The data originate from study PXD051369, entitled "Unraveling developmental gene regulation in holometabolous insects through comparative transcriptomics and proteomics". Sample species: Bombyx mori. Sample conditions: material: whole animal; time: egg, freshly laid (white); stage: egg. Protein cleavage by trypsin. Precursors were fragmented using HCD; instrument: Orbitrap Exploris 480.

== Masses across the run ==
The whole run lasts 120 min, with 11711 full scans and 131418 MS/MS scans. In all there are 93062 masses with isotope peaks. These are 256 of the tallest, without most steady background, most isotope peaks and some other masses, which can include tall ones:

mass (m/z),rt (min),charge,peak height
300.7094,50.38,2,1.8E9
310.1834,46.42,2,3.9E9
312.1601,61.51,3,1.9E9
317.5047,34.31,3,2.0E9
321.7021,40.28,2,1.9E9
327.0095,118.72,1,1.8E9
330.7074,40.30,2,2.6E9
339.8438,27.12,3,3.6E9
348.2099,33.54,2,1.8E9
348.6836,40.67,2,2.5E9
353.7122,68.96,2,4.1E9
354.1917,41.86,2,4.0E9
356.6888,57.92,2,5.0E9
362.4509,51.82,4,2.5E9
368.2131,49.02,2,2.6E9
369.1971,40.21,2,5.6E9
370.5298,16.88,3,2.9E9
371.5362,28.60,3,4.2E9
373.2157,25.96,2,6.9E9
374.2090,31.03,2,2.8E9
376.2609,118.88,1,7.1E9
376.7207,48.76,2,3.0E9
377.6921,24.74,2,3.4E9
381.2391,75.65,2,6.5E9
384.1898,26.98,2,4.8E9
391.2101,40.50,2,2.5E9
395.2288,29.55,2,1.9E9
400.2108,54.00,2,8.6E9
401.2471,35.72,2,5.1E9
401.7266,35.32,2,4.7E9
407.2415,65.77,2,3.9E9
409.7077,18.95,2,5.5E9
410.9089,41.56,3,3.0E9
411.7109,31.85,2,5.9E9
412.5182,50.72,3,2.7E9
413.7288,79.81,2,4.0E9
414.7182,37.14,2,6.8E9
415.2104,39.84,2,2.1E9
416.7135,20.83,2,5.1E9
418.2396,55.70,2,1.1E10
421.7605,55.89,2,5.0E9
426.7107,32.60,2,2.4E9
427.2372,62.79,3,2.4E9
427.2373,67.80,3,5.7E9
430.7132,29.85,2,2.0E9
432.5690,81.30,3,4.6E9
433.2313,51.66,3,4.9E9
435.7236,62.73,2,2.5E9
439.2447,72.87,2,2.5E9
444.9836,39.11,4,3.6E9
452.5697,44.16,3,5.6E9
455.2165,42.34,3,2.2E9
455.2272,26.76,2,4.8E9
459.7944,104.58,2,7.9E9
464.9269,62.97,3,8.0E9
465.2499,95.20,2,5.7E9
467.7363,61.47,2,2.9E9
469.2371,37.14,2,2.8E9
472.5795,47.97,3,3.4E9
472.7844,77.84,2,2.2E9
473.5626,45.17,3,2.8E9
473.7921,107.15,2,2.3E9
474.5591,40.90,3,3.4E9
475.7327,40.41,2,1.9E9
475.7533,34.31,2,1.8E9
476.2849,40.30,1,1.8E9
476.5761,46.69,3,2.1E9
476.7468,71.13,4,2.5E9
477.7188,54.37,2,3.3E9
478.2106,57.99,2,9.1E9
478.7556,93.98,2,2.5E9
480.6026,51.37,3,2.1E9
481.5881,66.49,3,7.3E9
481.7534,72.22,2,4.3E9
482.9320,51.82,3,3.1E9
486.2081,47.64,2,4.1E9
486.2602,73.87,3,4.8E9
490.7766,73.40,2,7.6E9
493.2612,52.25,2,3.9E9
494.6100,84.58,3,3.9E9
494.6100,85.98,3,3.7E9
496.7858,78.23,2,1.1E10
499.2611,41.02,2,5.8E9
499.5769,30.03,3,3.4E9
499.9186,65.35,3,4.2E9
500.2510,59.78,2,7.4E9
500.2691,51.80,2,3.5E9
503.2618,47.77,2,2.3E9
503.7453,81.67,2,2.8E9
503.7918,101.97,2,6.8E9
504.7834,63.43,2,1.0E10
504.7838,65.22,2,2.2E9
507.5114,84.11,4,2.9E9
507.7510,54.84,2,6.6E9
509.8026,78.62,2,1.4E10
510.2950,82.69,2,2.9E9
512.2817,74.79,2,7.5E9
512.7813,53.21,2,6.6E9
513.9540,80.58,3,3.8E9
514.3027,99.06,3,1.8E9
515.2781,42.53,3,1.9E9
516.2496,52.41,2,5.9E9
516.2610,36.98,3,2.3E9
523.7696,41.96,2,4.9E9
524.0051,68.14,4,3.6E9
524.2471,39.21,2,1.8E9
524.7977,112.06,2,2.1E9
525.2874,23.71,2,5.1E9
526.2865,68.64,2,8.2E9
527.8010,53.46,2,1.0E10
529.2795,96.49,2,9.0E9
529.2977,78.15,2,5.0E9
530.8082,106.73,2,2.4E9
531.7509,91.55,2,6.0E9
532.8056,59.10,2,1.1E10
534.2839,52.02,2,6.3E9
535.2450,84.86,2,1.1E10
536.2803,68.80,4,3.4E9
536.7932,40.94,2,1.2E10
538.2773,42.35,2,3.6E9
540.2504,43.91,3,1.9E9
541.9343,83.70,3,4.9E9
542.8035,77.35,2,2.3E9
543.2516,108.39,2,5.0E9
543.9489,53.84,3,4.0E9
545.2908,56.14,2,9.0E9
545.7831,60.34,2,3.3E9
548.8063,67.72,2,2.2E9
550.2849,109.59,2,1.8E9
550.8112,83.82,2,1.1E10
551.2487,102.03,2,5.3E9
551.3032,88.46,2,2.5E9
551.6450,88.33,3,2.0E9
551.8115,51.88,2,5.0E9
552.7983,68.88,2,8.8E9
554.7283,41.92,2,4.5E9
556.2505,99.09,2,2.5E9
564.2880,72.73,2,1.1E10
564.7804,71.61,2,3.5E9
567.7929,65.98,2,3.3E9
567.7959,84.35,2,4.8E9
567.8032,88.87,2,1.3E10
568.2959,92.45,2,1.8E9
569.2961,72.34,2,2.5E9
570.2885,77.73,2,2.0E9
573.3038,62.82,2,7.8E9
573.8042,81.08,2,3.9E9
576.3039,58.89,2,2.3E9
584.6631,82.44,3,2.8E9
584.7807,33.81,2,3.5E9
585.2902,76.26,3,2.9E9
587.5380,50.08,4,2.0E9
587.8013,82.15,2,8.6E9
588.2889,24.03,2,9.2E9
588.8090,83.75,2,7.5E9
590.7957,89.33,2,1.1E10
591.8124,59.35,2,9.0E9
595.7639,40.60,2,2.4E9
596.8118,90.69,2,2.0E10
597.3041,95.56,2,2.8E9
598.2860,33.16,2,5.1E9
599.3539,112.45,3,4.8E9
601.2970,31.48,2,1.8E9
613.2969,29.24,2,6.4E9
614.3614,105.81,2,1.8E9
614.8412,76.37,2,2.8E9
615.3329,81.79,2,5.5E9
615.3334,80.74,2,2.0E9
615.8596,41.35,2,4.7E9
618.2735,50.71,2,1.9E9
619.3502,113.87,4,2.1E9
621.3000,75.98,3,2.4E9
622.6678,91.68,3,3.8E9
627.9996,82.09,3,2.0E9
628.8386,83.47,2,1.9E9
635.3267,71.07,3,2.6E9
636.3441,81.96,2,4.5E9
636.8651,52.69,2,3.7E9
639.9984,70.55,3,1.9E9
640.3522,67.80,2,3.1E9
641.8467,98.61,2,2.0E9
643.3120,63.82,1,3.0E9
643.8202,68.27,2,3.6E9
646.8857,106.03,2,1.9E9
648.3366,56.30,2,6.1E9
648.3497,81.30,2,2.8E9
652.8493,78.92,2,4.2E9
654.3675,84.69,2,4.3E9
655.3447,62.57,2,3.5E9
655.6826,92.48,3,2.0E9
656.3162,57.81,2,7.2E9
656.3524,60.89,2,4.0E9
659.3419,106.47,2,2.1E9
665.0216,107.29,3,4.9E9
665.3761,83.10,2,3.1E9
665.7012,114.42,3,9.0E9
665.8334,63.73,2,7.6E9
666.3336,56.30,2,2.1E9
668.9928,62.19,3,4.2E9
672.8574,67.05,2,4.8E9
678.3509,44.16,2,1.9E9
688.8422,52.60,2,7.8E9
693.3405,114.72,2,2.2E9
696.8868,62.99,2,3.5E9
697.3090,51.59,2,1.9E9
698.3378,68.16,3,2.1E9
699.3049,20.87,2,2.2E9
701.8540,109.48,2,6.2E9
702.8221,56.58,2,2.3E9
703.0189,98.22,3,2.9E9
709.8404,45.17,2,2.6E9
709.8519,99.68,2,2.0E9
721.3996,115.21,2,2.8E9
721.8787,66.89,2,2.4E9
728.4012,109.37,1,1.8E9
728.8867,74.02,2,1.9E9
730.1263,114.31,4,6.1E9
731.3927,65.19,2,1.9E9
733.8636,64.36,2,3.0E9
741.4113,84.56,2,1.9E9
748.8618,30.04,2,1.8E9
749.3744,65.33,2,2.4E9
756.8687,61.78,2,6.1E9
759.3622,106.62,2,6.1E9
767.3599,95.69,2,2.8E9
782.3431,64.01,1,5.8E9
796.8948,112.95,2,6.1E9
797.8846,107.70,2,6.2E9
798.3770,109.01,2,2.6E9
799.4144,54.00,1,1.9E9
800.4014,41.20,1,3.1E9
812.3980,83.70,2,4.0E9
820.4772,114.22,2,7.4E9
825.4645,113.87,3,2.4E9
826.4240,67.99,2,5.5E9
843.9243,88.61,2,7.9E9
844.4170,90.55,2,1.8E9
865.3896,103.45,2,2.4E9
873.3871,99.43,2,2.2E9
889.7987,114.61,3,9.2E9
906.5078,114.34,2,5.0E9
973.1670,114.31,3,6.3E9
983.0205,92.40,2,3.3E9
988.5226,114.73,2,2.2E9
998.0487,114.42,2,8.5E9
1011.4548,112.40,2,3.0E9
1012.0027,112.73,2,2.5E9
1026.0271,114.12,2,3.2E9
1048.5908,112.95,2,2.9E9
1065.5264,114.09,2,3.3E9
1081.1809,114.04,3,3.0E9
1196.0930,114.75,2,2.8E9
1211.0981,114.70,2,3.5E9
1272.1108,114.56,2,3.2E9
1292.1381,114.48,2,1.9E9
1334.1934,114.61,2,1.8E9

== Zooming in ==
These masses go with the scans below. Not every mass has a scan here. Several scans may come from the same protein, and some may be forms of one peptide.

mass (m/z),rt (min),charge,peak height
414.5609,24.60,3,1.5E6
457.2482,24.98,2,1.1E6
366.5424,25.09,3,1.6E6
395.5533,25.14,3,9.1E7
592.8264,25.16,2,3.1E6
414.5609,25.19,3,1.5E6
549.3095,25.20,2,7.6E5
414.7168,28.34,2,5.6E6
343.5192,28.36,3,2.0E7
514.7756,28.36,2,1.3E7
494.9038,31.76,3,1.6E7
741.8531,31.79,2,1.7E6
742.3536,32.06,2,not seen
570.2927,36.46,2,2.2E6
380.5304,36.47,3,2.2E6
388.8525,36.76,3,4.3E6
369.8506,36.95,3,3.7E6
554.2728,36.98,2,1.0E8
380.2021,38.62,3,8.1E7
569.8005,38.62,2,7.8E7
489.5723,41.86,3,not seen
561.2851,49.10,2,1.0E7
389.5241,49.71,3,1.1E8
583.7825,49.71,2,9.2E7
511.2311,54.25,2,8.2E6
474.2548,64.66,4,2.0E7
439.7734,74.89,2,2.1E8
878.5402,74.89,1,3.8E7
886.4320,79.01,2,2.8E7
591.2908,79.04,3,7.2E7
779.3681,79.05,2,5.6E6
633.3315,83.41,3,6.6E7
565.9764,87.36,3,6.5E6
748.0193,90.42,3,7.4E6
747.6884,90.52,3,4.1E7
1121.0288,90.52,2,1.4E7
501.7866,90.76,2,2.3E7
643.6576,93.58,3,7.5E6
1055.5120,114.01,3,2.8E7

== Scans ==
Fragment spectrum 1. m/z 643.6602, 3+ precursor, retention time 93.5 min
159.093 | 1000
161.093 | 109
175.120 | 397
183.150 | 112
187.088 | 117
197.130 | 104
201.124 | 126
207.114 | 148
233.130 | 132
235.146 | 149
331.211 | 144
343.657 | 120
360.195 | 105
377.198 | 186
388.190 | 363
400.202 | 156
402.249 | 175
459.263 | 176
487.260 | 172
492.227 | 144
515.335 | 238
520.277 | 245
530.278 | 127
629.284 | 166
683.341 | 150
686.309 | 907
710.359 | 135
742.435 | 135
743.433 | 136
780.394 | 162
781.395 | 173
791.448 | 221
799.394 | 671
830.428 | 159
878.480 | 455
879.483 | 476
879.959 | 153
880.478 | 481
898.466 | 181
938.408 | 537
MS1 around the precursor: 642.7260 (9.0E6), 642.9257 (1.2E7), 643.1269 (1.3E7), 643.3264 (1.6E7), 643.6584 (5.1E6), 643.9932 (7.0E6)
Ion assignments: nothing assigned
Plausible peptides: no confident match

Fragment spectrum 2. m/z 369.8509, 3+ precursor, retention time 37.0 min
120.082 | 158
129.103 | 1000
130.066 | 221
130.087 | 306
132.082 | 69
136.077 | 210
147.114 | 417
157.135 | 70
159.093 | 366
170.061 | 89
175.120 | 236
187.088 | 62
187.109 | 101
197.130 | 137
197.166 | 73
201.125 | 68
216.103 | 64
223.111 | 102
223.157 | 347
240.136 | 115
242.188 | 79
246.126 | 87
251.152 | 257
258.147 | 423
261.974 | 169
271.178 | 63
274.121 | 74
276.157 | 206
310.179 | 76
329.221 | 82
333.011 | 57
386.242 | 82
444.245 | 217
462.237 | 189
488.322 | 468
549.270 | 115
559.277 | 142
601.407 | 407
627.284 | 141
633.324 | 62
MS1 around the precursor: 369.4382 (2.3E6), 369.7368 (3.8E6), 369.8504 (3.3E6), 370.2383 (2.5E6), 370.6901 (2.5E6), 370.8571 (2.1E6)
Ion assignments:
mz,ion
129.103,y1-H2O
130.066,y2-NH3 2+
130.087,y1-NH3
147.114,y1
159.093,immonium W
223.111,y3-NH3 2+
242.188,b2
258.147,y2-H2O
276.157,y2
329.221,b3
444.245,b4
462.237,y3
549.270,y4
559.277,b5
Plausible peptides:
1. KLSDDSWEK (prob. 99%)
Protein: Ferritin (732949, Q1HQ02)

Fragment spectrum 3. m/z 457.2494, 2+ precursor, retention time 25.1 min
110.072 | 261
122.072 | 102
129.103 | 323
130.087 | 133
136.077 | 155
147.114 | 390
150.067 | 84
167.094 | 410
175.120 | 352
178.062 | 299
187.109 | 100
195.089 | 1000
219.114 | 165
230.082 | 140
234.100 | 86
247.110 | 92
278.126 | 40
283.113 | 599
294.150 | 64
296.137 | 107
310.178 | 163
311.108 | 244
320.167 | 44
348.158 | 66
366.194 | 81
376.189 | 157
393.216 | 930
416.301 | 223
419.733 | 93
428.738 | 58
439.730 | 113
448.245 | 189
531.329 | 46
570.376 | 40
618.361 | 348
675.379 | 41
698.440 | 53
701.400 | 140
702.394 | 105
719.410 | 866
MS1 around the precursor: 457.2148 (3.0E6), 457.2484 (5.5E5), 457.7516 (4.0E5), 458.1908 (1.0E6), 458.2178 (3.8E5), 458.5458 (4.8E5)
Ion assignments:
mz,ion
110.072,immonium H
167.094,a2
175.120,y1
195.089,b2
278.126,b3-H2O
296.137,b3
416.301,y3
419.733,y7-H2O 2+
428.738,y7 2+
448.245,prec-H2O 2+
531.329,y4
618.361,y5
701.400,y6-H2O
719.410,y6
Plausible peptides:
1. GHTSDLKR (prob. 99%)
Protein: Ferritin (732949, Q1HQ02)

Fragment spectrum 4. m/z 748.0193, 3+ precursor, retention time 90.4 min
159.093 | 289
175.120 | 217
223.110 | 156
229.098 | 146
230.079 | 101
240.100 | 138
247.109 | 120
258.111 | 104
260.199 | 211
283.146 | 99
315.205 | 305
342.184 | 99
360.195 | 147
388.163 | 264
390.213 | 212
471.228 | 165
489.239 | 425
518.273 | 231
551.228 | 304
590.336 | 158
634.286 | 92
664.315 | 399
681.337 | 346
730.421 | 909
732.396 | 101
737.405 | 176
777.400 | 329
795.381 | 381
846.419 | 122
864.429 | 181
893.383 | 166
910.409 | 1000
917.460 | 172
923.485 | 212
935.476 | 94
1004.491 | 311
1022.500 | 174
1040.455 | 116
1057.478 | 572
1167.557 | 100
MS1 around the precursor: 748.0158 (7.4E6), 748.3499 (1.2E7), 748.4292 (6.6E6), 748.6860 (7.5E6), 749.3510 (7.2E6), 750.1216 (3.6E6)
Ion assignments:
mz,ion
175.120,y1
223.110,a2
230.079,internal N[+0.9840]N
388.163,b3
390.213,y3
518.273,y4
551.228,b4
664.315,b5
681.337,y5
777.400,b6
795.381,y6
846.419,y14 2+
864.429,b7
893.383,y7-NH3
910.409,y7
917.460,b8-H2O
935.476,b8
1004.491,b9-H2O
1022.500,b9
1040.455,y8-NH3
1057.478,y8
1167.557,b10-H2O
Plausible peptides:
1. SYHYLLSASYFN[+0.9840]NYQTNR (prob. 95%)
Protein: Ferritin (732949, Q1HQ02)

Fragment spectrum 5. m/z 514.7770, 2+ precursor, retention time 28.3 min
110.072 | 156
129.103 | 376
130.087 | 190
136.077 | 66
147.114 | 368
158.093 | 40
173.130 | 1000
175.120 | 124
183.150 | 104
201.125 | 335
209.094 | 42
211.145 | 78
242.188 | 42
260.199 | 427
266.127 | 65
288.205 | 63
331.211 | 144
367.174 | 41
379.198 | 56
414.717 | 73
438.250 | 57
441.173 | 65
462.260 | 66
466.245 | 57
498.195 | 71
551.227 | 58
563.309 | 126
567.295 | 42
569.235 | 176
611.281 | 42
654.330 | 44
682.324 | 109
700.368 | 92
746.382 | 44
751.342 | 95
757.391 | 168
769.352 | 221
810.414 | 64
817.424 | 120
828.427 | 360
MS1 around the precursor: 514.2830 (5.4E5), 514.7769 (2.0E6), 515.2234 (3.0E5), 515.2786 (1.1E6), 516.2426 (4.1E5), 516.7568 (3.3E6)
Ion assignments:
mz,ion
110.072,immonium H
129.103,y1-H2O
130.087,y1-NH3
147.114,y1
173.130,a2
201.125,b2
242.188,y2-H2O
260.199,y2
266.127,internal AGH
367.174,internal AGHT
379.198,y7 2+
414.717,y8 2+
438.250,a5
441.173,internal HTSD
462.260,y4
466.245,b5
563.309,y5
567.295,b6
654.330,b7
700.368,y6
751.342,b8-H2O
757.391,y7
769.352,b8
810.414,y8-H2O
828.427,y8
Plausible peptides:
1. SLAGHTSDLK (prob. 99%)
Protein: Ferritin (732949, Q1HQ02)

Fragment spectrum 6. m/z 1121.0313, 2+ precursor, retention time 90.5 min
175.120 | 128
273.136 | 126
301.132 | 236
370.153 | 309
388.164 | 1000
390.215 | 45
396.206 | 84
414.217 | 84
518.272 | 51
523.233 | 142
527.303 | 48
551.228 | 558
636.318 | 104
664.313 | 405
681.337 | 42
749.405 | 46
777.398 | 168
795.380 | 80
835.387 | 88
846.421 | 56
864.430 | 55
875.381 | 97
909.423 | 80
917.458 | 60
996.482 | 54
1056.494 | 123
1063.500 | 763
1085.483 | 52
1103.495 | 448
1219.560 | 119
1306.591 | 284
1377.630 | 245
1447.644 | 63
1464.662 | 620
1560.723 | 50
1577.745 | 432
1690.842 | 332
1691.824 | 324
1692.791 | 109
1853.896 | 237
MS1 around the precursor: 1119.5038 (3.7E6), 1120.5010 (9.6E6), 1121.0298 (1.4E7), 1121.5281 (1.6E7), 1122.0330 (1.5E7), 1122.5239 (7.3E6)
Compared with scan 4, the neutral mass is about 0.99 Da lighter. Shared peaks include scan 4's b5, b6, b7, y1, y3, y4, y5 and y6. Moved by the same mass: that scan's y7 to 909.423, y8 to 1056.494.
Ion assignments:
mz,ion
175.120,y1
273.136,internal YH-CO
301.132,internal YH
370.153,b3-H2O
388.164,b3
390.215,y3
414.217,internal HYL
518.272,y4
523.233,a4
527.303,internal HYLL
551.228,b4
636.318,a5
664.313,b5
681.337,y5
749.405,a6
777.398,b6
795.380,y6
846.421,b7-H2O
864.430,b7
909.423,y7
917.458,b8-H2O
1056.494,y8
1219.560,y9
1306.591,y10
1377.630,y11
1447.644,y12-NH3
1464.662,y12
1560.723,b13
1577.745,y13
1690.842,y14
1853.896,y15
Plausible peptides:
1. SYHYLLSASYFNNYQTNR (prob. 99%)
Protein: Ferritin (732949, Q1HQ02)

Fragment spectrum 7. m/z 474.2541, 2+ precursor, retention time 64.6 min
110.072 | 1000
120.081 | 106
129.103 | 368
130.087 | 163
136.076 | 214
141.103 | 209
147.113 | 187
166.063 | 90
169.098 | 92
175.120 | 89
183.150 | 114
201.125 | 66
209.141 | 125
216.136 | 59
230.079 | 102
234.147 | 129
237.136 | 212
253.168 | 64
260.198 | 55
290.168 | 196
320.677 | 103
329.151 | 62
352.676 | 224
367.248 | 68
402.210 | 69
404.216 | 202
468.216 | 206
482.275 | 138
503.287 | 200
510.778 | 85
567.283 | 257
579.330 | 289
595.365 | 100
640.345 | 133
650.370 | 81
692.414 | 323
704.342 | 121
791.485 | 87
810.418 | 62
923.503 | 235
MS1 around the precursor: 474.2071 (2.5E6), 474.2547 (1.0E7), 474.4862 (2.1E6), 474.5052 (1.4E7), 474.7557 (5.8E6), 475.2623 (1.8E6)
Ion assignments:
mz,ion
110.072,immonium H
120.081,immonium F
129.103,y1-H2O
130.087,y1-NH3
147.113,y1
209.141,a2
216.136,y2-H2O
234.147,y2
237.136,b2
567.283,b6
Plausible peptides:
1. HVSSVGFSK (prob. 70%)
Protein: Uncharacterized protein (101742050, A0A8R2AP83), if the peptide is right

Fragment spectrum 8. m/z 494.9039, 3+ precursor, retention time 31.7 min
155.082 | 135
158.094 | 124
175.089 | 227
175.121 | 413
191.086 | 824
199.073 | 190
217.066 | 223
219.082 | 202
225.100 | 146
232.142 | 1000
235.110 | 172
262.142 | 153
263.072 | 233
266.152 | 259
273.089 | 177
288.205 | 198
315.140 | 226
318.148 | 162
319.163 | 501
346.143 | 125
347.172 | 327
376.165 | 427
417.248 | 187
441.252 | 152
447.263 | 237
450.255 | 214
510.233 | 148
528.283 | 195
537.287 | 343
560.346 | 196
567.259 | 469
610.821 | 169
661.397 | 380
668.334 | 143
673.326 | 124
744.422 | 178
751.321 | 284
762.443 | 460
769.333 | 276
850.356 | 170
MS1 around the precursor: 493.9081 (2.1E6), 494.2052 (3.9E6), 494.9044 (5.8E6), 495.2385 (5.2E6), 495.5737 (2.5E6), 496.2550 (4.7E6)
Ion assignments:
mz,ion
199.073,b2-CH4SO
262.142,y2
263.072,b2
319.163,y3
346.143,b3-CH4SO
441.252,y8-H2O 2+
447.263,y4
450.255,y8 2+
528.283,y10-H2O 2+
537.287,y10 2+
560.346,y5
610.821,y11 2+
661.397,y6
668.334,y12 2+
744.422,y7-H2O
762.443,y7
Plausible peptides:
1. M[+15.9949]DFSSHTTLKGDK (prob. 99%)
Protein: Ferritin (732949, Q1HQ02)

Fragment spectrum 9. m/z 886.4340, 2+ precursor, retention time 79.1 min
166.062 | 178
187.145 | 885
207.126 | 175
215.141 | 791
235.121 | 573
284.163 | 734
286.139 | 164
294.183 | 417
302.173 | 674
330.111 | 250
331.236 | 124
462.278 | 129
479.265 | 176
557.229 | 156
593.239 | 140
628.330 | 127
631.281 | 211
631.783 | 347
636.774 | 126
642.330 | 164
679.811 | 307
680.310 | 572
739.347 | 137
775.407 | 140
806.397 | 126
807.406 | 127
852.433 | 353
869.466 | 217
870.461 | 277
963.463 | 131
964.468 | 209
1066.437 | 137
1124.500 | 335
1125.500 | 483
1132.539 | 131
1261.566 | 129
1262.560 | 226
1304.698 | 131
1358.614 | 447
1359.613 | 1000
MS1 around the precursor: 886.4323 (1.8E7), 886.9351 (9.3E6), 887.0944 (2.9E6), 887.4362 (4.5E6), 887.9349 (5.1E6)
Ion assignments:
mz,ion
187.145,a2
215.141,b2
284.163,b3-H2O
294.183,y2
302.173,b3
479.265,y4
642.330,y5
963.463,y8
Plausible peptides:
1. TLSLPHC[+57.0215]SAYYGQFK (prob. 90%)
Protein: Ferritin (732949, Q1HQ02)

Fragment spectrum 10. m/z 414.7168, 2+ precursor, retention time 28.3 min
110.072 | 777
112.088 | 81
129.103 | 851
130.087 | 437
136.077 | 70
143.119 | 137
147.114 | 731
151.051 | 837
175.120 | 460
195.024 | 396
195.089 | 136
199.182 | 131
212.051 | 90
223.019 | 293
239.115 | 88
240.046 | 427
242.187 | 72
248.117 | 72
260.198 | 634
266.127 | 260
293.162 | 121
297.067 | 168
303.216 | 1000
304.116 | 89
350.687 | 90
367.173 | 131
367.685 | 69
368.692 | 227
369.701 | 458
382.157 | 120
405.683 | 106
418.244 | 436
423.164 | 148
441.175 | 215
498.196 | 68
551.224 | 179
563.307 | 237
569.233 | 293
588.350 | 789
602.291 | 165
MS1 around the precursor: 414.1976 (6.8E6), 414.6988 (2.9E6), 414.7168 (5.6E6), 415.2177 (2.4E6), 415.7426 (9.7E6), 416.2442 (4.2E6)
Compared with scan 5, the neutral mass is about 200.12 Da lighter. The two peak together, so the shorter may have broken off the longer in the ion source. Shared peaks include scan 5's y1, y2 and y5. Moved by the same mass: scan 5's b5 to 266.127 (b3 here), b6 to 367.173 (b4 here), b8 to 569.233 (b6 here).
Ion assignments:
mz,ion
110.072,immonium H
129.103,y1-H2O
130.087,y1-NH3
147.114,y1
242.187,y2-H2O
248.117,b3-H2O
260.198,y2
266.127,b3
304.116,internal TSD
350.687,y6 2+
367.173,b4
441.175,internal HTSD
551.224,b6-H2O
563.307,y5
569.233,b6
Plausible peptides:
1. AGHTSDLK (prob. 99%)
Protein: Ferritin (732949, Q1HQ02)

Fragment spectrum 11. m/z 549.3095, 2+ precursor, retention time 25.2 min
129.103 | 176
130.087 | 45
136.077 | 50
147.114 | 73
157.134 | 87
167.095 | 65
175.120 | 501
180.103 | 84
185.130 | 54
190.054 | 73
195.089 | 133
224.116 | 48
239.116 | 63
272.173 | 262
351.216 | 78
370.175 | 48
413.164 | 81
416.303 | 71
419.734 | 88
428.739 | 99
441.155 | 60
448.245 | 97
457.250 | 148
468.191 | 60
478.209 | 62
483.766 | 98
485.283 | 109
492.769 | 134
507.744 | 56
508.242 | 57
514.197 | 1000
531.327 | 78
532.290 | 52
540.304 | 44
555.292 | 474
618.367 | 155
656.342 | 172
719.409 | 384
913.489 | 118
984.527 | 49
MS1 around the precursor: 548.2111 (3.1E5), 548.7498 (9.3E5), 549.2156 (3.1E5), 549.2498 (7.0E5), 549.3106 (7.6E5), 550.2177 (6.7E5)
Compared with scan 3, the neutral mass is about 184.12 Da heavier. Recurring here: scan 3's y1, y3, y4, y5, y6 and y7 2+.
Ion assignments:
mz,ion
157.134,a2
175.120,y1
185.130,b2
416.303,y3
419.734,y7-H2O 2+
428.739,y7 2+
448.245,y8-H2O 2+
457.250,y8 2+
483.766,y9-H2O 2+
492.769,y9 2+
531.327,y4
540.304,prec-H2O 2+
618.367,y5
719.409,y6
913.489,y8
984.527,y9
Plausible peptides:
1. LAGHTSDLKR (prob. 99%)
Protein: Ferritin (732949, Q1HQ02)

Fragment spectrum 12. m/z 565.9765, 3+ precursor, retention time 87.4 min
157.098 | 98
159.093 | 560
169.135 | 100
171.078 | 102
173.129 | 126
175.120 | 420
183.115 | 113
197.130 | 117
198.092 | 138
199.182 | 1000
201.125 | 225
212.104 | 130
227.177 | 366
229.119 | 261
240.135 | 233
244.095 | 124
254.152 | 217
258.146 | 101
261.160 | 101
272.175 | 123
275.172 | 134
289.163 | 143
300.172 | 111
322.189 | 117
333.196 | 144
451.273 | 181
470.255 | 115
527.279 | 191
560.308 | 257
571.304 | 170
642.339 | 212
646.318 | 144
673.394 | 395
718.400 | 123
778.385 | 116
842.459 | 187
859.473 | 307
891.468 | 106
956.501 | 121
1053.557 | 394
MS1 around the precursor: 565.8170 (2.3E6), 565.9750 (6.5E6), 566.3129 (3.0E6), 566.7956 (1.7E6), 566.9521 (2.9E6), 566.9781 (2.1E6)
Ion assignments:
mz,ion
159.093,immonium W
173.129,internal SL-CO
183.115,internal SL-H2O
199.182,a2
201.125,internal SL
212.104,internal PN
227.177,b2
229.119,internal LD
333.196,y2
470.255,y3
527.279,y9 2+
560.308,prec-NH3 3+
571.304,y4
642.339,y5
842.459,y7
956.501,y8
1053.557,y9
Plausible peptides:
1. IILDTSPNSLATHWK (prob. 99%)
Protein: type I protein arginine methyltransferase (A0A8R2GD10)

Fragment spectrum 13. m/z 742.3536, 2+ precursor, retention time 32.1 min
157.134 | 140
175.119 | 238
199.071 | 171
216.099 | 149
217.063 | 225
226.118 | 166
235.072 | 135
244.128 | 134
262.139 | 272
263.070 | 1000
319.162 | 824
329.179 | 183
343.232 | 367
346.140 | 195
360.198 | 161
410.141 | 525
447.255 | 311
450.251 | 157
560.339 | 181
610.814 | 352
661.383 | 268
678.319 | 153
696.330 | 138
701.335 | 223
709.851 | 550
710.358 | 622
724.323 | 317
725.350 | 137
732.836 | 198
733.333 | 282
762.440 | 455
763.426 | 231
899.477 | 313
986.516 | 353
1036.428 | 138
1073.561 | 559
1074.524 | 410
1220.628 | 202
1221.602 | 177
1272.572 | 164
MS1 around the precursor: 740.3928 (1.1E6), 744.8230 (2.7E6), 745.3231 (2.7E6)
Ion assignments:
mz,ion
199.071,b2-CH4SO
235.072,a2
244.128,y2-H2O
262.139,y2
263.070,b2
319.162,y3
343.232,internal TLK
346.140,b3-CH4SO
410.141,b3
447.255,y4
450.251,y8 2+
560.339,y5
610.814,y11 2+
661.383,y6
709.851,prec-CH4SO 2+
710.358,prec-CH4SO 2+ 13C
732.836,prec-H2O 2+
733.333,prec-NH3 2+
762.440,y7
899.477,y8
986.516,y9
1036.428,b9
1073.561,y10
1220.628,y11
Plausible peptides:
1. M[+15.9949]DFSSHTTLKGDK at M+1 (prob. 99%)
Protein: Ferritin (732949, Q1HQ02)

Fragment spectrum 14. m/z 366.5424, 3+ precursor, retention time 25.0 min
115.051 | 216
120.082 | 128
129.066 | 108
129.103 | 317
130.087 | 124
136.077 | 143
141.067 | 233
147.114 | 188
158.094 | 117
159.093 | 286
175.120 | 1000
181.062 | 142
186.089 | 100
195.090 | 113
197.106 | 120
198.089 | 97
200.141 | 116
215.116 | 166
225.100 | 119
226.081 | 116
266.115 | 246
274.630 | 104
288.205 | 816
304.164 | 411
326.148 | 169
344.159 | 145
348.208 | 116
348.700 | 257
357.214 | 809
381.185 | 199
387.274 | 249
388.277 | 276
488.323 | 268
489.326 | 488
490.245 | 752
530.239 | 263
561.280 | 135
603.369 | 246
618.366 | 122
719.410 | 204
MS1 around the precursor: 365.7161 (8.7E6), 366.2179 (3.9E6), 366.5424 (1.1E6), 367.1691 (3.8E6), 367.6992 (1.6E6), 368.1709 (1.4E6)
Same neutral mass as scan 11, at another charge and at about the same time. Recurring here: scan 11's y1, y5 and y6.
Ion assignments:
mz,ion
158.094,y1-NH3
175.120,y1
200.141,y3-NH3 2+
618.366,y5
719.410,y6
Plausible peptides:
1. LAGHTSDLKR (prob. 55%)
Protein: Ferritin (732949, Q1HQ02), if the peptide is right

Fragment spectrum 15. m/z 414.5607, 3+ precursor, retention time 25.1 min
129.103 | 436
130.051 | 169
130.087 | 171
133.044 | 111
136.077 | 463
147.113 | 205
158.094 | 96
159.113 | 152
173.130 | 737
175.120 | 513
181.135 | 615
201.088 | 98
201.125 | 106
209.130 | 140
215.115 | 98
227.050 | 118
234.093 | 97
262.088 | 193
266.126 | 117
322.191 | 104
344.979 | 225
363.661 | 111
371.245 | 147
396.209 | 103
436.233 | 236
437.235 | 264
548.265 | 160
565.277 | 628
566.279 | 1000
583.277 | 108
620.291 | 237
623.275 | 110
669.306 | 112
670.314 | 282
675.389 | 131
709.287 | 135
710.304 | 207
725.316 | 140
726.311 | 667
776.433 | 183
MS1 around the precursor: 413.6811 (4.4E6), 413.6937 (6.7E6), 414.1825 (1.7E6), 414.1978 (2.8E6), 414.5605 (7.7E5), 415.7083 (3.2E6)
Ion assignments:
mz,ion
158.094,y1-NH3
173.130,a2
175.120,y1
201.125,b2
675.389,y5
776.433,y6
Plausible peptides:
1. SLAGHTSDLK[+57.0215]R (prob. 35%)
2. SLAGHTSD[+57.0215]LKR (prob. 5%)
Same sequence; the site is what is uncertain.
Protein: Ferritin (732949, Q1HQ02), if the peptide is right

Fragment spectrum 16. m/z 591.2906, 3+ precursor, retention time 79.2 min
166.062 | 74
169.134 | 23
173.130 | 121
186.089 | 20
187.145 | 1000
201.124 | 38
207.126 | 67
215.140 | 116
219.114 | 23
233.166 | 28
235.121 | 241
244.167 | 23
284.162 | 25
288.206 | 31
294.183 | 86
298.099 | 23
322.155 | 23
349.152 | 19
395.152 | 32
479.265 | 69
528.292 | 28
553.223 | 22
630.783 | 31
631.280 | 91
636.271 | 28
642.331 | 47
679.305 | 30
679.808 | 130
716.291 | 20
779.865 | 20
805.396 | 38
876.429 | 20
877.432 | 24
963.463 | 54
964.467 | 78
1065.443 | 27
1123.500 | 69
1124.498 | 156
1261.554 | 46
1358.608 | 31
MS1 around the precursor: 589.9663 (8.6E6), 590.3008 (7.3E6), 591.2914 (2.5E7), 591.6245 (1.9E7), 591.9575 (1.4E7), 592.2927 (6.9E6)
Same neutral mass as scan 9, at another charge and at about the same time. The peaks in common include that scan's b2, y2, y4, y5 and y8.
Ion assignments:
mz,ion
173.130,internal LS-CO
186.089,internal GQ
187.145,a2
201.124,internal LS
207.126,internal PH-CO
215.140,b2
235.121,internal PH
284.162,b3-H2O
294.183,y2
298.099,internal HC[+57.0215]
349.152,internal YGQ
395.152,internal PHC[+57.0215]
479.265,y4
553.223,internal PHC[+57.0215]SA
630.783,y10 2+
642.331,y5
679.305,y11 2+
716.291,internal PHC[+57.0215]SAY
805.396,y6
876.429,y7
963.463,y8
1123.500,y9
Plausible peptides:
1. TLSLPHC[+57.0215]SAYYGQFK (prob. 99%)
Protein: Ferritin (732949, Q1HQ02)

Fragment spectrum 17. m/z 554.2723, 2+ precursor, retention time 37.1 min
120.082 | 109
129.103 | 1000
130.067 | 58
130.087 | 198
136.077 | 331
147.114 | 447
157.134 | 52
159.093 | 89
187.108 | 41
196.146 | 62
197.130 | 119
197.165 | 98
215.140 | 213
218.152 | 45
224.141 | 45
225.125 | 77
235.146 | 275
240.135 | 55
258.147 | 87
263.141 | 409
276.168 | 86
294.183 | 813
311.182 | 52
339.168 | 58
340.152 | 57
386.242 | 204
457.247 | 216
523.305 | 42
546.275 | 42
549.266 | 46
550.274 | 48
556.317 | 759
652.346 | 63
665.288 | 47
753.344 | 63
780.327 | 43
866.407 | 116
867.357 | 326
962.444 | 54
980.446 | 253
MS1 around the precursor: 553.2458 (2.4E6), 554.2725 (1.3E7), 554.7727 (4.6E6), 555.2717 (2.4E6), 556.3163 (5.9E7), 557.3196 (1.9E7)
Ion assignments:
mz,ion
129.103,y1-H2O
130.087,y1-NH3
147.114,y1
159.093,immonium W
258.147,y2-H2O
549.266,y4
Plausible peptides:
1. KLSDDSWEK (prob. 90%)
Protein: Ferritin (732949, Q1HQ02)

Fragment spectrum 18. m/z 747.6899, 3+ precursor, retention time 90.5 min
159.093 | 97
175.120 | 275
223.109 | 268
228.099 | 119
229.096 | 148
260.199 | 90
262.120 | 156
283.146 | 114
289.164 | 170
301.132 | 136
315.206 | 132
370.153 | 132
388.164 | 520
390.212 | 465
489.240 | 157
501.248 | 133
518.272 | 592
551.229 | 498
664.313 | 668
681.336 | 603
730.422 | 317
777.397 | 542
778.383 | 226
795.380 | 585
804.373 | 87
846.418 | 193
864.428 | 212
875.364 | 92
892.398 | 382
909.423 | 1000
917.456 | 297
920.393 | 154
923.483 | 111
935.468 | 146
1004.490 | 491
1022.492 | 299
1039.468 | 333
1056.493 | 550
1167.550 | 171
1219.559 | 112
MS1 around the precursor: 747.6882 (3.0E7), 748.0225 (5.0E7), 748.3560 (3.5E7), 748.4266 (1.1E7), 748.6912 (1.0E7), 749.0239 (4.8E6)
The same neutral mass as scan 6, in a different charge state and at about the same time. Shared peaks include scan 6's y1, y3, y4, y5, y6, y7, y8 and y9.
Ion assignments:
mz,ion
175.120,y1
223.109,a2
229.096,internal NN
262.120,internal FN
289.164,y2
301.132,internal YH
370.153,b3-H2O
388.164,b3
390.212,y3
501.248,y4-NH3
518.272,y4
551.229,b4
664.313,b5
681.336,y5
777.397,b6
795.380,y6
846.418,b7-H2O
864.428,b7
892.398,y7-NH3
909.423,y7
917.456,b8-H2O
935.468,b8
1004.490,b9-H2O
1022.492,b9
1039.468,y8-NH3
1056.493,y8
1167.550,b10-H2O
1219.559,y9
Plausible peptides:
1. SYHYLLSASYFNNYQTNR (prob. 99%)
Protein: Ferritin (732949, Q1HQ02)

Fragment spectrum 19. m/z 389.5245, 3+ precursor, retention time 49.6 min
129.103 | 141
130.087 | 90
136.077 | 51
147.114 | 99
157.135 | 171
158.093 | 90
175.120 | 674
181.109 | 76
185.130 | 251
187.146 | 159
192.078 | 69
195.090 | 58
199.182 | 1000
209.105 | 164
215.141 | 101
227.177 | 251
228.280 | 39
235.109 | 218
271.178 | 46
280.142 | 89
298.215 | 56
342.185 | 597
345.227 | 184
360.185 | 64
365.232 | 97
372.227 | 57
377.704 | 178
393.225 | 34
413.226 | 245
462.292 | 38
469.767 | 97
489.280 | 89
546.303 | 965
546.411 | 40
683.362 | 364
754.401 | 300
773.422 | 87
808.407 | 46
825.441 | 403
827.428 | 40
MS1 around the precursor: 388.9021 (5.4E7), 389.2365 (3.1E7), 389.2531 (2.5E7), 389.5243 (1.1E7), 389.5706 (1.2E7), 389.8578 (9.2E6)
Ion assignments:
mz,ion
129.103,y1-H2O
130.087,y1-NH3
147.114,y1
462.292,y4
773.422,y7
Plausible peptides:
1. MDFSSHTTLK (prob. 90%)
Protein: Ferritin (732949, Q1HQ02)

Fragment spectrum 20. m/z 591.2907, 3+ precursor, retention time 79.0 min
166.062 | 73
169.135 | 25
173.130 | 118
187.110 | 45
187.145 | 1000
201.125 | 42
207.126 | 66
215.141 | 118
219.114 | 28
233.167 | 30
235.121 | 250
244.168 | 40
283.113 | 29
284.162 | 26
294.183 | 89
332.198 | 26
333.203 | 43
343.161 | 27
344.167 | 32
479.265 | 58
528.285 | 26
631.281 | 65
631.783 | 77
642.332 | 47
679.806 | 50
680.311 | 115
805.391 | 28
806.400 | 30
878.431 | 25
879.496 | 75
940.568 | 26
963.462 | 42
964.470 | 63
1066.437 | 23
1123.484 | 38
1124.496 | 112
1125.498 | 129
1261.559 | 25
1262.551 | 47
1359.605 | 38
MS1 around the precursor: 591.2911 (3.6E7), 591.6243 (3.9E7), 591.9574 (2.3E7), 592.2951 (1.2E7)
Same precursor as scan 16 and at about the same time. Recurring here: that scan's b2, y2, y4, y5, y6, y8 and y9.
Ion assignments:
mz,ion
173.130,internal LS-CO
187.145,a2
201.125,internal LS
207.126,internal PH-CO
215.141,b2
235.121,internal PH
284.162,b3-H2O
294.183,y2
479.265,y4
642.332,y5
805.391,y6
878.431,b8-H2O
963.462,y8
1123.484,y9
Plausible peptides:
1. TLSLPHC[+57.0215]SAYYGQFK (prob. 99%)
Protein: Ferritin (732949, Q1HQ02)

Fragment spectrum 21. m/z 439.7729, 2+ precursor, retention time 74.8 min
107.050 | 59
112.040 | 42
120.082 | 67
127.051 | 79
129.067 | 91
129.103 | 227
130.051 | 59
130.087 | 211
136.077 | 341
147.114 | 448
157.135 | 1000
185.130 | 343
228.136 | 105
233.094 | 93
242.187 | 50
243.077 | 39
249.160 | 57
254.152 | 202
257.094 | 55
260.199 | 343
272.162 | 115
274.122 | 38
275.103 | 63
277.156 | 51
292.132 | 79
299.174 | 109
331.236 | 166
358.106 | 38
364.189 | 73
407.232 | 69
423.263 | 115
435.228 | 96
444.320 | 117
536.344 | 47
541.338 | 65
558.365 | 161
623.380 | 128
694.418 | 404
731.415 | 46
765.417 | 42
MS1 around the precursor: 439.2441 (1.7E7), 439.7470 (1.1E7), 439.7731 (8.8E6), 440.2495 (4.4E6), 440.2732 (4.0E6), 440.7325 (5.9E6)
Ion assignments:
mz,ion
129.103,y1-H2O
130.087,y1-NH3
136.077,immonium Y
147.114,y1
157.135,a2
185.130,b2
242.187,y2-H2O
249.160,internal LY-CO
254.152,internal LAS-H2O
260.199,y2
272.162,internal LAS
277.156,internal LY
364.189,internal SLY
423.263,y3
435.228,internal ASLY
536.344,y4
623.380,y5
694.418,y6
Plausible peptides:
1. ALASLYLK (prob. 99%)
Protein: Ferritin (732949, Q1HQ02)

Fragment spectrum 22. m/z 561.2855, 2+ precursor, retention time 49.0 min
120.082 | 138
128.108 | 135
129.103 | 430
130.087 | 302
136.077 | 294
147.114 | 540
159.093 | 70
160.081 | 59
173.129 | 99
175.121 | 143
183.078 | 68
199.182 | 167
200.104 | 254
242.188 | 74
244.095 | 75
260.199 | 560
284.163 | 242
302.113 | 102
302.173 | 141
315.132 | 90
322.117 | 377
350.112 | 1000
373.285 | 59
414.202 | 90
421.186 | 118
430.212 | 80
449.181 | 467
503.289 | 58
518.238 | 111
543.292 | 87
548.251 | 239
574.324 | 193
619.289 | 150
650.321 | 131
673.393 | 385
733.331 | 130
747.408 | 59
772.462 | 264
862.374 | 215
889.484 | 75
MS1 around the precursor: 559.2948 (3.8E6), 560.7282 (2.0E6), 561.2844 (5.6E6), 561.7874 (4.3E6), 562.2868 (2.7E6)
Ion assignments:
mz,ion
129.103,y1-H2O
130.087,y1-NH3
147.114,y1
242.188,y2-H2O
244.095,internal NE
260.199,y2
315.132,internal ANE
322.117,a3
350.112,b3
414.202,internal VANE
421.186,a4
449.181,b4
503.289,y4
548.251,b5
574.324,y5
619.289,b6
673.393,y6
733.331,b7
772.462,y7
862.374,b8
Plausible peptides:
1. DN[-17.0265]HVVANELK (prob. 70%)
Protein: Ferritin (732949, Q1HQ02), if the peptide is right

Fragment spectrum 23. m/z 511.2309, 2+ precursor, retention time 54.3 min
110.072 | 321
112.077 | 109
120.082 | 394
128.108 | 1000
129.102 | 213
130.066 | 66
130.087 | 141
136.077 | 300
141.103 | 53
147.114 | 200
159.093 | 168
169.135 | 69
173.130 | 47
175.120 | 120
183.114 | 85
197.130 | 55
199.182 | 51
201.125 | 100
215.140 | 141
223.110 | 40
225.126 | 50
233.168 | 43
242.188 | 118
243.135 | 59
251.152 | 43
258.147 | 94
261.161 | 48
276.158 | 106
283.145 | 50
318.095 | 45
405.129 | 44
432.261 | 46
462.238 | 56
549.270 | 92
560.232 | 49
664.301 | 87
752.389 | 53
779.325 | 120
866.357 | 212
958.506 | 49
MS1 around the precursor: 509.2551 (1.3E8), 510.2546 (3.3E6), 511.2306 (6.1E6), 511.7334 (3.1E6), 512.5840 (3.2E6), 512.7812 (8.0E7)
Relative to scan 2, this peptide measures about 86.08 Da lighter. Recurring here: scan 2's y1, y2, y3 and y4. Shifted by that mass: scan 2's b3 to 243.135 (b2 here).
Ion assignments:
mz,ion
128.108,a1
129.102,y1-H2O
130.087,y1-NH3
147.114,y1
159.093,immonium W
215.140,a2
225.126,b2-H2O
243.135,b2
258.147,y2-H2O
276.158,y2
318.095,internal SDD
405.129,internal SDDS
462.238,y3
549.270,y4
664.301,y5
779.325,y6
866.357,y7
Plausible peptides:
1. [+42.0106]-LSDDSWEK (prob. 85%)
Protein: Ferritin (732949, Q1HQ02)

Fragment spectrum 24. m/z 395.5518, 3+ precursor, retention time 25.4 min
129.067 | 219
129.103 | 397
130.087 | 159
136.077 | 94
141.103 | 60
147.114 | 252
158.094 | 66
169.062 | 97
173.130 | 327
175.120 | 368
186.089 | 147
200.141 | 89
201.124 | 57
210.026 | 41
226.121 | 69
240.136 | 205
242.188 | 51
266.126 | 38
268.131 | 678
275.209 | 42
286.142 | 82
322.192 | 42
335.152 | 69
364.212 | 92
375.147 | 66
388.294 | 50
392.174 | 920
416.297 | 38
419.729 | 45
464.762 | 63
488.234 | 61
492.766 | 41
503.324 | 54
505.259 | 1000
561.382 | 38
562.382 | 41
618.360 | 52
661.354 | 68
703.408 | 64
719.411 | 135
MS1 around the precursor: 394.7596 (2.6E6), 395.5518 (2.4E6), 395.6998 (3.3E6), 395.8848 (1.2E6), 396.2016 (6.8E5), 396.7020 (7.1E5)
Compared with scan 11, the neutral mass is about 87.03 Da heavier. Shared peaks include scan 11's y1, y3, y5, y6 and y9 2+.
Ion assignments:
mz,ion
158.094,y1-NH3
173.130,a2
175.120,y1
200.141,y3-NH3 2+
201.124,b2
416.297,y3
419.729,y7-H2O 2+
492.766,y9 2+
618.360,y5
719.411,y6
Plausible peptides:
1. SLAGHTSDLKR (prob. 98%)
Protein: Ferritin (732949, Q1HQ02)

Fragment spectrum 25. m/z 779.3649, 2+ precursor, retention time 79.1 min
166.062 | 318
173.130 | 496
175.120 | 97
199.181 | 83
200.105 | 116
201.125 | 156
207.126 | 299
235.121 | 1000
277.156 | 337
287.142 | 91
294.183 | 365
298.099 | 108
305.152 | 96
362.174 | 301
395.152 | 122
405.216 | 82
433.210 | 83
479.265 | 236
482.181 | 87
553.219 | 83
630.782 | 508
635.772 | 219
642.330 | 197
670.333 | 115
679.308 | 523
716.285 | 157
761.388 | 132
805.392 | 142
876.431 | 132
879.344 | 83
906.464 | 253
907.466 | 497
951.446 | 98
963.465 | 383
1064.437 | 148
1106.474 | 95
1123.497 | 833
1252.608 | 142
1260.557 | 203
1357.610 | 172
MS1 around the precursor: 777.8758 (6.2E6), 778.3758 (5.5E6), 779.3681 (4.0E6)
Against scan 16, this peptide measures about 214.13 Da lighter. The two peak together, so the shorter may have broken off the longer in the ion source. Shared peaks include scan 16's y4, y5, y6, y7, y8, y9, y10 2+ and y11 2+.
Ion assignments:
mz,ion
173.130,a2
201.125,b2
207.126,internal PH-CO
235.121,internal PH
277.156,y2-NH3
294.183,y2
298.099,internal HC[+57.0215]
395.152,internal PHC[+57.0215]
405.216,y3-NH3
479.265,y4
553.219,internal PHC[+57.0215]SA
630.782,y10 2+
642.330,y5
679.308,y11 2+
716.285,internal PHC[+57.0215]SAY
805.392,y6
876.431,y7
963.465,y8
1106.474,y9-NH3
1123.497,y9
1260.557,y10
1357.610,y11
Plausible peptides:
1. SLPHC[+57.0215]SAYYGQFK (prob. 99%)
Protein: Ferritin (732949, Q1HQ02)

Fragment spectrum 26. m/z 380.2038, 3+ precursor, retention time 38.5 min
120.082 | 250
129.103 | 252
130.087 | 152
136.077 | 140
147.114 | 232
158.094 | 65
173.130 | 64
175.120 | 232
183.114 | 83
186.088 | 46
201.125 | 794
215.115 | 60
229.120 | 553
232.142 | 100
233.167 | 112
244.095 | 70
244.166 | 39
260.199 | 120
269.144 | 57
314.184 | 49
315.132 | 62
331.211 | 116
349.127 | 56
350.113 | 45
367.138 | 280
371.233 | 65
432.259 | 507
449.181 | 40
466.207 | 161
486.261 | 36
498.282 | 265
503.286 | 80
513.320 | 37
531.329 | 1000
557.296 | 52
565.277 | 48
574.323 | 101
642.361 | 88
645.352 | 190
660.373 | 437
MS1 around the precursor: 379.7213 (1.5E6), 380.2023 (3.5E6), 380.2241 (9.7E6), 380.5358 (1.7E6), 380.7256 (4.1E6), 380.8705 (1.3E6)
Ion assignments:
mz,ion
129.103,y1-H2O
130.087,y1-NH3
147.114,y1
260.199,y2
315.132,internal ANE
349.127,b3-H2O
350.113,b3-NH3
367.138,b3
371.233,y3-H2O
449.181,b4-NH3
466.207,b4
486.261,y4-NH3
503.286,y4
557.296,y5-NH3
565.277,b5
574.323,y5
Plausible peptides:
1. DNHVVANELK (prob. 99%)
Protein: Ferritin (732949, Q1HQ02)

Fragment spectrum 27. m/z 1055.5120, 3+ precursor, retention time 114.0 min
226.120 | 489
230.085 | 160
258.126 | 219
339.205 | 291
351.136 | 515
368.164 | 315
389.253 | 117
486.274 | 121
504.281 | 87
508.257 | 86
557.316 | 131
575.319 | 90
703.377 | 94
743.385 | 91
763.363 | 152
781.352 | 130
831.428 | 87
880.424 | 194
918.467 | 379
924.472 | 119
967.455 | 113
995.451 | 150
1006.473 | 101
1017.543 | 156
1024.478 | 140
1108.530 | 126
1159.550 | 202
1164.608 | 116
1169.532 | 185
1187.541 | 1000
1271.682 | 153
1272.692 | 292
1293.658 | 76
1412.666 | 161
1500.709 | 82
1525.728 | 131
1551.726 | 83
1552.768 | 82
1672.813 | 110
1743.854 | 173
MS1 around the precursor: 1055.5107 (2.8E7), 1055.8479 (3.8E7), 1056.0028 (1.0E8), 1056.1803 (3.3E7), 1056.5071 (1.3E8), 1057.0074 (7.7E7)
Ion assignments:
mz,ion
389.253,y3
486.274,y4-H2O
504.281,y4
557.316,y5-H2O
575.319,y5
703.377,y6
831.428,y7
918.467,y8
967.455,a9
995.451,b9
1017.543,y9
1108.530,b10
1164.608,y10
1293.658,y11
1500.709,b13
1525.728,y26 2+
1551.726,y13
Plausible peptides:
1. NSDLLHDAEITQYIEEEFVSQQADTIR (prob. 99%)
Protein: Ferritin (732949, Q1HQ02)

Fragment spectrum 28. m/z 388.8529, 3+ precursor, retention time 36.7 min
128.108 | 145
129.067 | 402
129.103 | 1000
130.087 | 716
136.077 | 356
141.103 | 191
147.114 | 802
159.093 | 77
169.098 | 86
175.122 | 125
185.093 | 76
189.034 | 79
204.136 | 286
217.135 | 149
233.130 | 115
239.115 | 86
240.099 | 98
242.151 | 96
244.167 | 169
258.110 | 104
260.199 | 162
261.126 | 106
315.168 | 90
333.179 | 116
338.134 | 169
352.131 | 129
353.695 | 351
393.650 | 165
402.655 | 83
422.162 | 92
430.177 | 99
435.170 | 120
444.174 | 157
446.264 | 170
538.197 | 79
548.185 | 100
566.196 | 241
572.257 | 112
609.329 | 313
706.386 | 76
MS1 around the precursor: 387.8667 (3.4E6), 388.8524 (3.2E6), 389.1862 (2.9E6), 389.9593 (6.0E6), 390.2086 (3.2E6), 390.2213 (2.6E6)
Ion assignments:
mz,ion
129.103,y1-H2O
130.087,y1-NH3
147.114,y1
260.199,y2
352.131,b6 2+
393.650,b7-H2O 2+
402.655,b7 2+
444.174,b8-H2O 2+
538.197,a5
548.185,b5-H2O
566.196,b5
Plausible peptides:
1. M[+15.9949]D[-18.0106]FSSHTTLK (prob. 40%)
2. M[+15.9949]DFSS[-18.0106]HTTLK (prob. 15%)
3. M[+15.9949]DFS[-18.0106]SHTTLK (prob. 15%)
4. M[+15.9949]DFSSHT[-18.0106]TLK (prob. 10%)
Same sequence; the site is what is uncertain.
Protein: Ferritin (732949, Q1HQ02), if the peptide is right

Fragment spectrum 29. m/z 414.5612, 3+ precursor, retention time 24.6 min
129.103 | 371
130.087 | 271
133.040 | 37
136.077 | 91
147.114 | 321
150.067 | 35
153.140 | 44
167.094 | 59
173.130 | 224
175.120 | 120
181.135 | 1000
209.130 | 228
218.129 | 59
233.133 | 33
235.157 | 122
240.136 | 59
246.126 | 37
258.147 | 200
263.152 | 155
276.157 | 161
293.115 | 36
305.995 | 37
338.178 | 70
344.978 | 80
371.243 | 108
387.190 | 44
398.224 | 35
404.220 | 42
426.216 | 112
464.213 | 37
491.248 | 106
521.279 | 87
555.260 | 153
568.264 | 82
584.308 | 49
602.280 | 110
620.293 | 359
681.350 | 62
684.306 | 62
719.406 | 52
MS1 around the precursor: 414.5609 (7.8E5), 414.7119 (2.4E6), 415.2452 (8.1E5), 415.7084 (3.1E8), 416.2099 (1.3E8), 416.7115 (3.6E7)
Ion assignments:
mz,ion
175.120,y1
240.136,b2-H2O
258.147,b2
719.406,y6
Plausible peptides:
1. [+57.0215]-SLAGHTSDLKR (prob. 20%)
2. SLAGH[+57.0215]TSDLKR (prob. 15%)
Same sequence; the site is what is uncertain.
Protein: Ferritin (732949, Q1HQ02), if the peptide is right

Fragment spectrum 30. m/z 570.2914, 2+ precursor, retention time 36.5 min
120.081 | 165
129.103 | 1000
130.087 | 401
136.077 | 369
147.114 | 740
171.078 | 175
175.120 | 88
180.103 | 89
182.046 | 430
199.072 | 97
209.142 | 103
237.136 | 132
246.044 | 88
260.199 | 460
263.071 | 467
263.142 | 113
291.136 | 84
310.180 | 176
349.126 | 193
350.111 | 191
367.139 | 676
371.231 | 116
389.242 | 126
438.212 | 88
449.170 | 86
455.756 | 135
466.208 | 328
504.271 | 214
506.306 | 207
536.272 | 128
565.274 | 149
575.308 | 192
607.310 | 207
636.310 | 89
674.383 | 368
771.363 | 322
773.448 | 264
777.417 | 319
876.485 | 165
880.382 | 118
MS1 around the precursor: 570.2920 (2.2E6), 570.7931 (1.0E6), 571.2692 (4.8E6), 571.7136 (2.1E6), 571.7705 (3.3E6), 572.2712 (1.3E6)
Compared with scan 26, this peptide measures about 0.98 Da heavier. Recurring here: that scan's b3, b4, b5, y1 and y2. Moved by the same mass: scan 26's y4 to 504.271, y5 to 575.308.
Ion assignments:
mz,ion
129.103,y1-H2O
130.087,y1-NH3
147.114,y1
209.142,internal HV-CO
237.136,internal HV
260.199,y2
349.126,b3-H2O
350.111,b3-NH3
367.139,b3
371.231,y3-H2O
389.242,y3
438.212,a4
455.756,y8 2+
466.208,b4
504.271,y4
565.274,b5
575.308,y5
636.310,b6
674.383,y6
773.448,y7
880.382,b8
Plausible peptides:
1. DNHVVAN[+0.9840]ELK (prob. 99%)
Protein: Ferritin (732949, Q1HQ02)

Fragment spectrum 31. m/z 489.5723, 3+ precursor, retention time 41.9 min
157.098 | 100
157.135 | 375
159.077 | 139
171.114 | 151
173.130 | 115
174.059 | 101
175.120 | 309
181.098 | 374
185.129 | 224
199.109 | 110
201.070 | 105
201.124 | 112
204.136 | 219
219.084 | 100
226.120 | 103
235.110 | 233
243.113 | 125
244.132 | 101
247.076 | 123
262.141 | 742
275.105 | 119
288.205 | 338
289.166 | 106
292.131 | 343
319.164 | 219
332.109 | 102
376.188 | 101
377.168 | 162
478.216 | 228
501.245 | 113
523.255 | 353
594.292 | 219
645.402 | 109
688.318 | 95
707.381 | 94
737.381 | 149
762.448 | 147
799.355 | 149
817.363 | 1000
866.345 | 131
Relative to scan 8, the neutral mass is about 15.99 Da lighter. Shared peaks include scan 8's y2, y3 and y7. Shifted by that mass: scan 8's b2 to 247.076.
Ion assignments:
mz,ion
219.084,a2
244.132,y2-H2O
247.076,b2
262.141,y2
319.164,y3
762.448,y7
Plausible peptides:
1. MDFSSHTTLKGDK (prob. 90%)
Protein: Ferritin (732949, Q1HQ02)

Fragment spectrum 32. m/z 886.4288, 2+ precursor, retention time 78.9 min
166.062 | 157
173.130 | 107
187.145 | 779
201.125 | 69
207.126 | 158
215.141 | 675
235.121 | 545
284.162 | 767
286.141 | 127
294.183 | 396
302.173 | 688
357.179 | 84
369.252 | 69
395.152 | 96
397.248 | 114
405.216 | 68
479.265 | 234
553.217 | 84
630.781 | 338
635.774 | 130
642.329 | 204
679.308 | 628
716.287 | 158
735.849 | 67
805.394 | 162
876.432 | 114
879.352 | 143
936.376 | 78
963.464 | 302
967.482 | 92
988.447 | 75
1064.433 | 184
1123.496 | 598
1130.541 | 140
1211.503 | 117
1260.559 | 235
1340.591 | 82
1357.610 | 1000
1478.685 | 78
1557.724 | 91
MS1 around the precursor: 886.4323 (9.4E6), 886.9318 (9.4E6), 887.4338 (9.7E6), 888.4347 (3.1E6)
The same neutral mass as scan 16, at another charge and at about the same time. The peaks in common include scan 16's y4, y5, y6, y7, y8, y9, y10 2+ and y11 2+.
Ion assignments:
mz,ion
173.130,internal LS-CO
187.145,a2
201.125,internal LS
207.126,internal PH-CO
215.141,b2
235.121,internal PH
284.162,b3-H2O
294.183,y2
302.173,b3
395.152,internal PHC[+57.0215]
397.248,b4-H2O
405.216,y3-NH3
479.265,y4
630.781,y10 2+
642.329,y5
679.308,y11 2+
716.287,internal PHC[+57.0215]SAY
735.849,y12 2+
805.394,y6
876.432,y7
963.464,y8
967.482,b9
1123.496,y9
1130.541,b10
1260.559,y10
1340.591,y11-NH3
1357.610,y11
1478.685,b13
1557.724,y13
Plausible peptides:
1. TLSLPHC[+57.0215]SAYYGQFK (prob. 99%)
Protein: Ferritin (732949, Q1HQ02)

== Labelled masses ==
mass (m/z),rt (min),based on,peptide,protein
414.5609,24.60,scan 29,[+57.0215]-SLAGHTSDLKR (only a guess),"Ferritin (Q1HQ02), if the peptide is right"
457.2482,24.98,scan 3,GHTSDLKR,Ferritin (Q1HQ02)
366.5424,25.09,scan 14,LAGHTSDLKR (uncertain),"Ferritin (Q1HQ02), if the peptide is right"
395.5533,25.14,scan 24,SLAGHTSDLKR,Ferritin (Q1HQ02)
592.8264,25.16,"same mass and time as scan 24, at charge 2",SLAGHTSDLKR,Ferritin (Q1HQ02)
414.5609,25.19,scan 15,SLAGHTSDLK[+57.0215]R (only a guess),"Ferritin (Q1HQ02), if the peptide is right"
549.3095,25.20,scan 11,LAGHTSDLKR,Ferritin (Q1HQ02)
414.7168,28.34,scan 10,AGHTSDLK,Ferritin (Q1HQ02)
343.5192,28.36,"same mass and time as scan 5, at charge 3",SLAGHTSDLK,Ferritin (Q1HQ02)
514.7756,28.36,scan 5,SLAGHTSDLK,Ferritin (Q1HQ02)
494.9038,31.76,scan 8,M[+15.9949]DFSSHTTLKGDK,Ferritin (Q1HQ02)
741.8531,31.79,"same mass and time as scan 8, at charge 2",M[+15.9949]DFSSHTTLKGDK,Ferritin (Q1HQ02)
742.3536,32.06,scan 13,M[+15.9949]DFSSHTTLKGDK at M+1,Ferritin (Q1HQ02)
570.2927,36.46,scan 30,DNHVVAN[+0.9840]ELK,Ferritin (Q1HQ02)
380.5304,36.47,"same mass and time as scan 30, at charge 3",DNHVVAN[+0.9840]ELK,Ferritin (Q1HQ02)
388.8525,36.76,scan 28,M[+15.9949]D[-18.0106]FSSHTTLK (only a guess),"Ferritin (Q1HQ02), if the peptide is right"
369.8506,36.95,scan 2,KLSDDSWEK,Ferritin (Q1HQ02)
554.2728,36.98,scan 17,KLSDDSWEK,Ferritin (Q1HQ02)
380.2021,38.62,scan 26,DNHVVANELK,Ferritin (Q1HQ02)
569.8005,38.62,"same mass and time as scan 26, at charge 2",DNHVVANELK,Ferritin (Q1HQ02)
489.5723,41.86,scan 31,MDFSSHTTLKGDK,Ferritin (Q1HQ02)
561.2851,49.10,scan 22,DN[-17.0265]HVVANELK (uncertain),"Ferritin (Q1HQ02), if the peptide is right"
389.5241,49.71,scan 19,MDFSSHTTLK,Ferritin (Q1HQ02)
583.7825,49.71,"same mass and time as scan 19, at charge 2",MDFSSHTTLK,Ferritin (Q1HQ02)
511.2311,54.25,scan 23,[+42.0106]-LSDDSWEK,Ferritin (Q1HQ02)
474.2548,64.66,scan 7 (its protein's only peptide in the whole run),HVSSVGFSK (uncertain),"Uncharacterized protein (A0A8R2AP83), if the peptide is right (rests on one peptide)"
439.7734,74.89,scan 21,ALASLYLK,Ferritin (Q1HQ02)
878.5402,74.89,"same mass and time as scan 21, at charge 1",ALASLYLK,Ferritin (Q1HQ02)
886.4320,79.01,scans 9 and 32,TLSLPHC[+57.0215]SAYYGQFK,Ferritin (Q1HQ02)
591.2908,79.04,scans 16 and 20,TLSLPHC[+57.0215]SAYYGQFK,Ferritin (Q1HQ02)
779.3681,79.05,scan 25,SLPHC[+57.0215]SAYYGQFK,Ferritin (Q1HQ02)
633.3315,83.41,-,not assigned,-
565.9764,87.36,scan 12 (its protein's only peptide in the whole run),IILDTSPNSLATHWK,type I protein arginine methyltransferase (A0A8R2GD10) (rests on one peptide)
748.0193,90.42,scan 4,SYHYLLSASYFN[+0.9840]NYQTNR,Ferritin (Q1HQ02)
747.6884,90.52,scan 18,SYHYLLSASYFNNYQTNR,Ferritin (Q1HQ02)
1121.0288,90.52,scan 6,SYHYLLSASYFNNYQTNR,Ferritin (Q1HQ02)
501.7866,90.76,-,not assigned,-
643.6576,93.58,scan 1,not assigned,-
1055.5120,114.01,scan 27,NSDLLHDAEITQYIEEEFVSQQADTIR,Ferritin (Q1HQ02)

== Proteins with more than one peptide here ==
- Scans 2, 3, 4, 5, 6, 8, 9, 10, 11, 13, 16, 17, 18, 19, 20, 21, 23, 24, 25, 26, 27, 30, 31 and 32: 15 peptides of Ferritin (732949, Q1HQ02). These scans cover residues 33-65, 67-84, 93-101, 116-128 and 167-204 of its 229 residues. Scans 14, 15, 22, 28 and 29 may belong here too.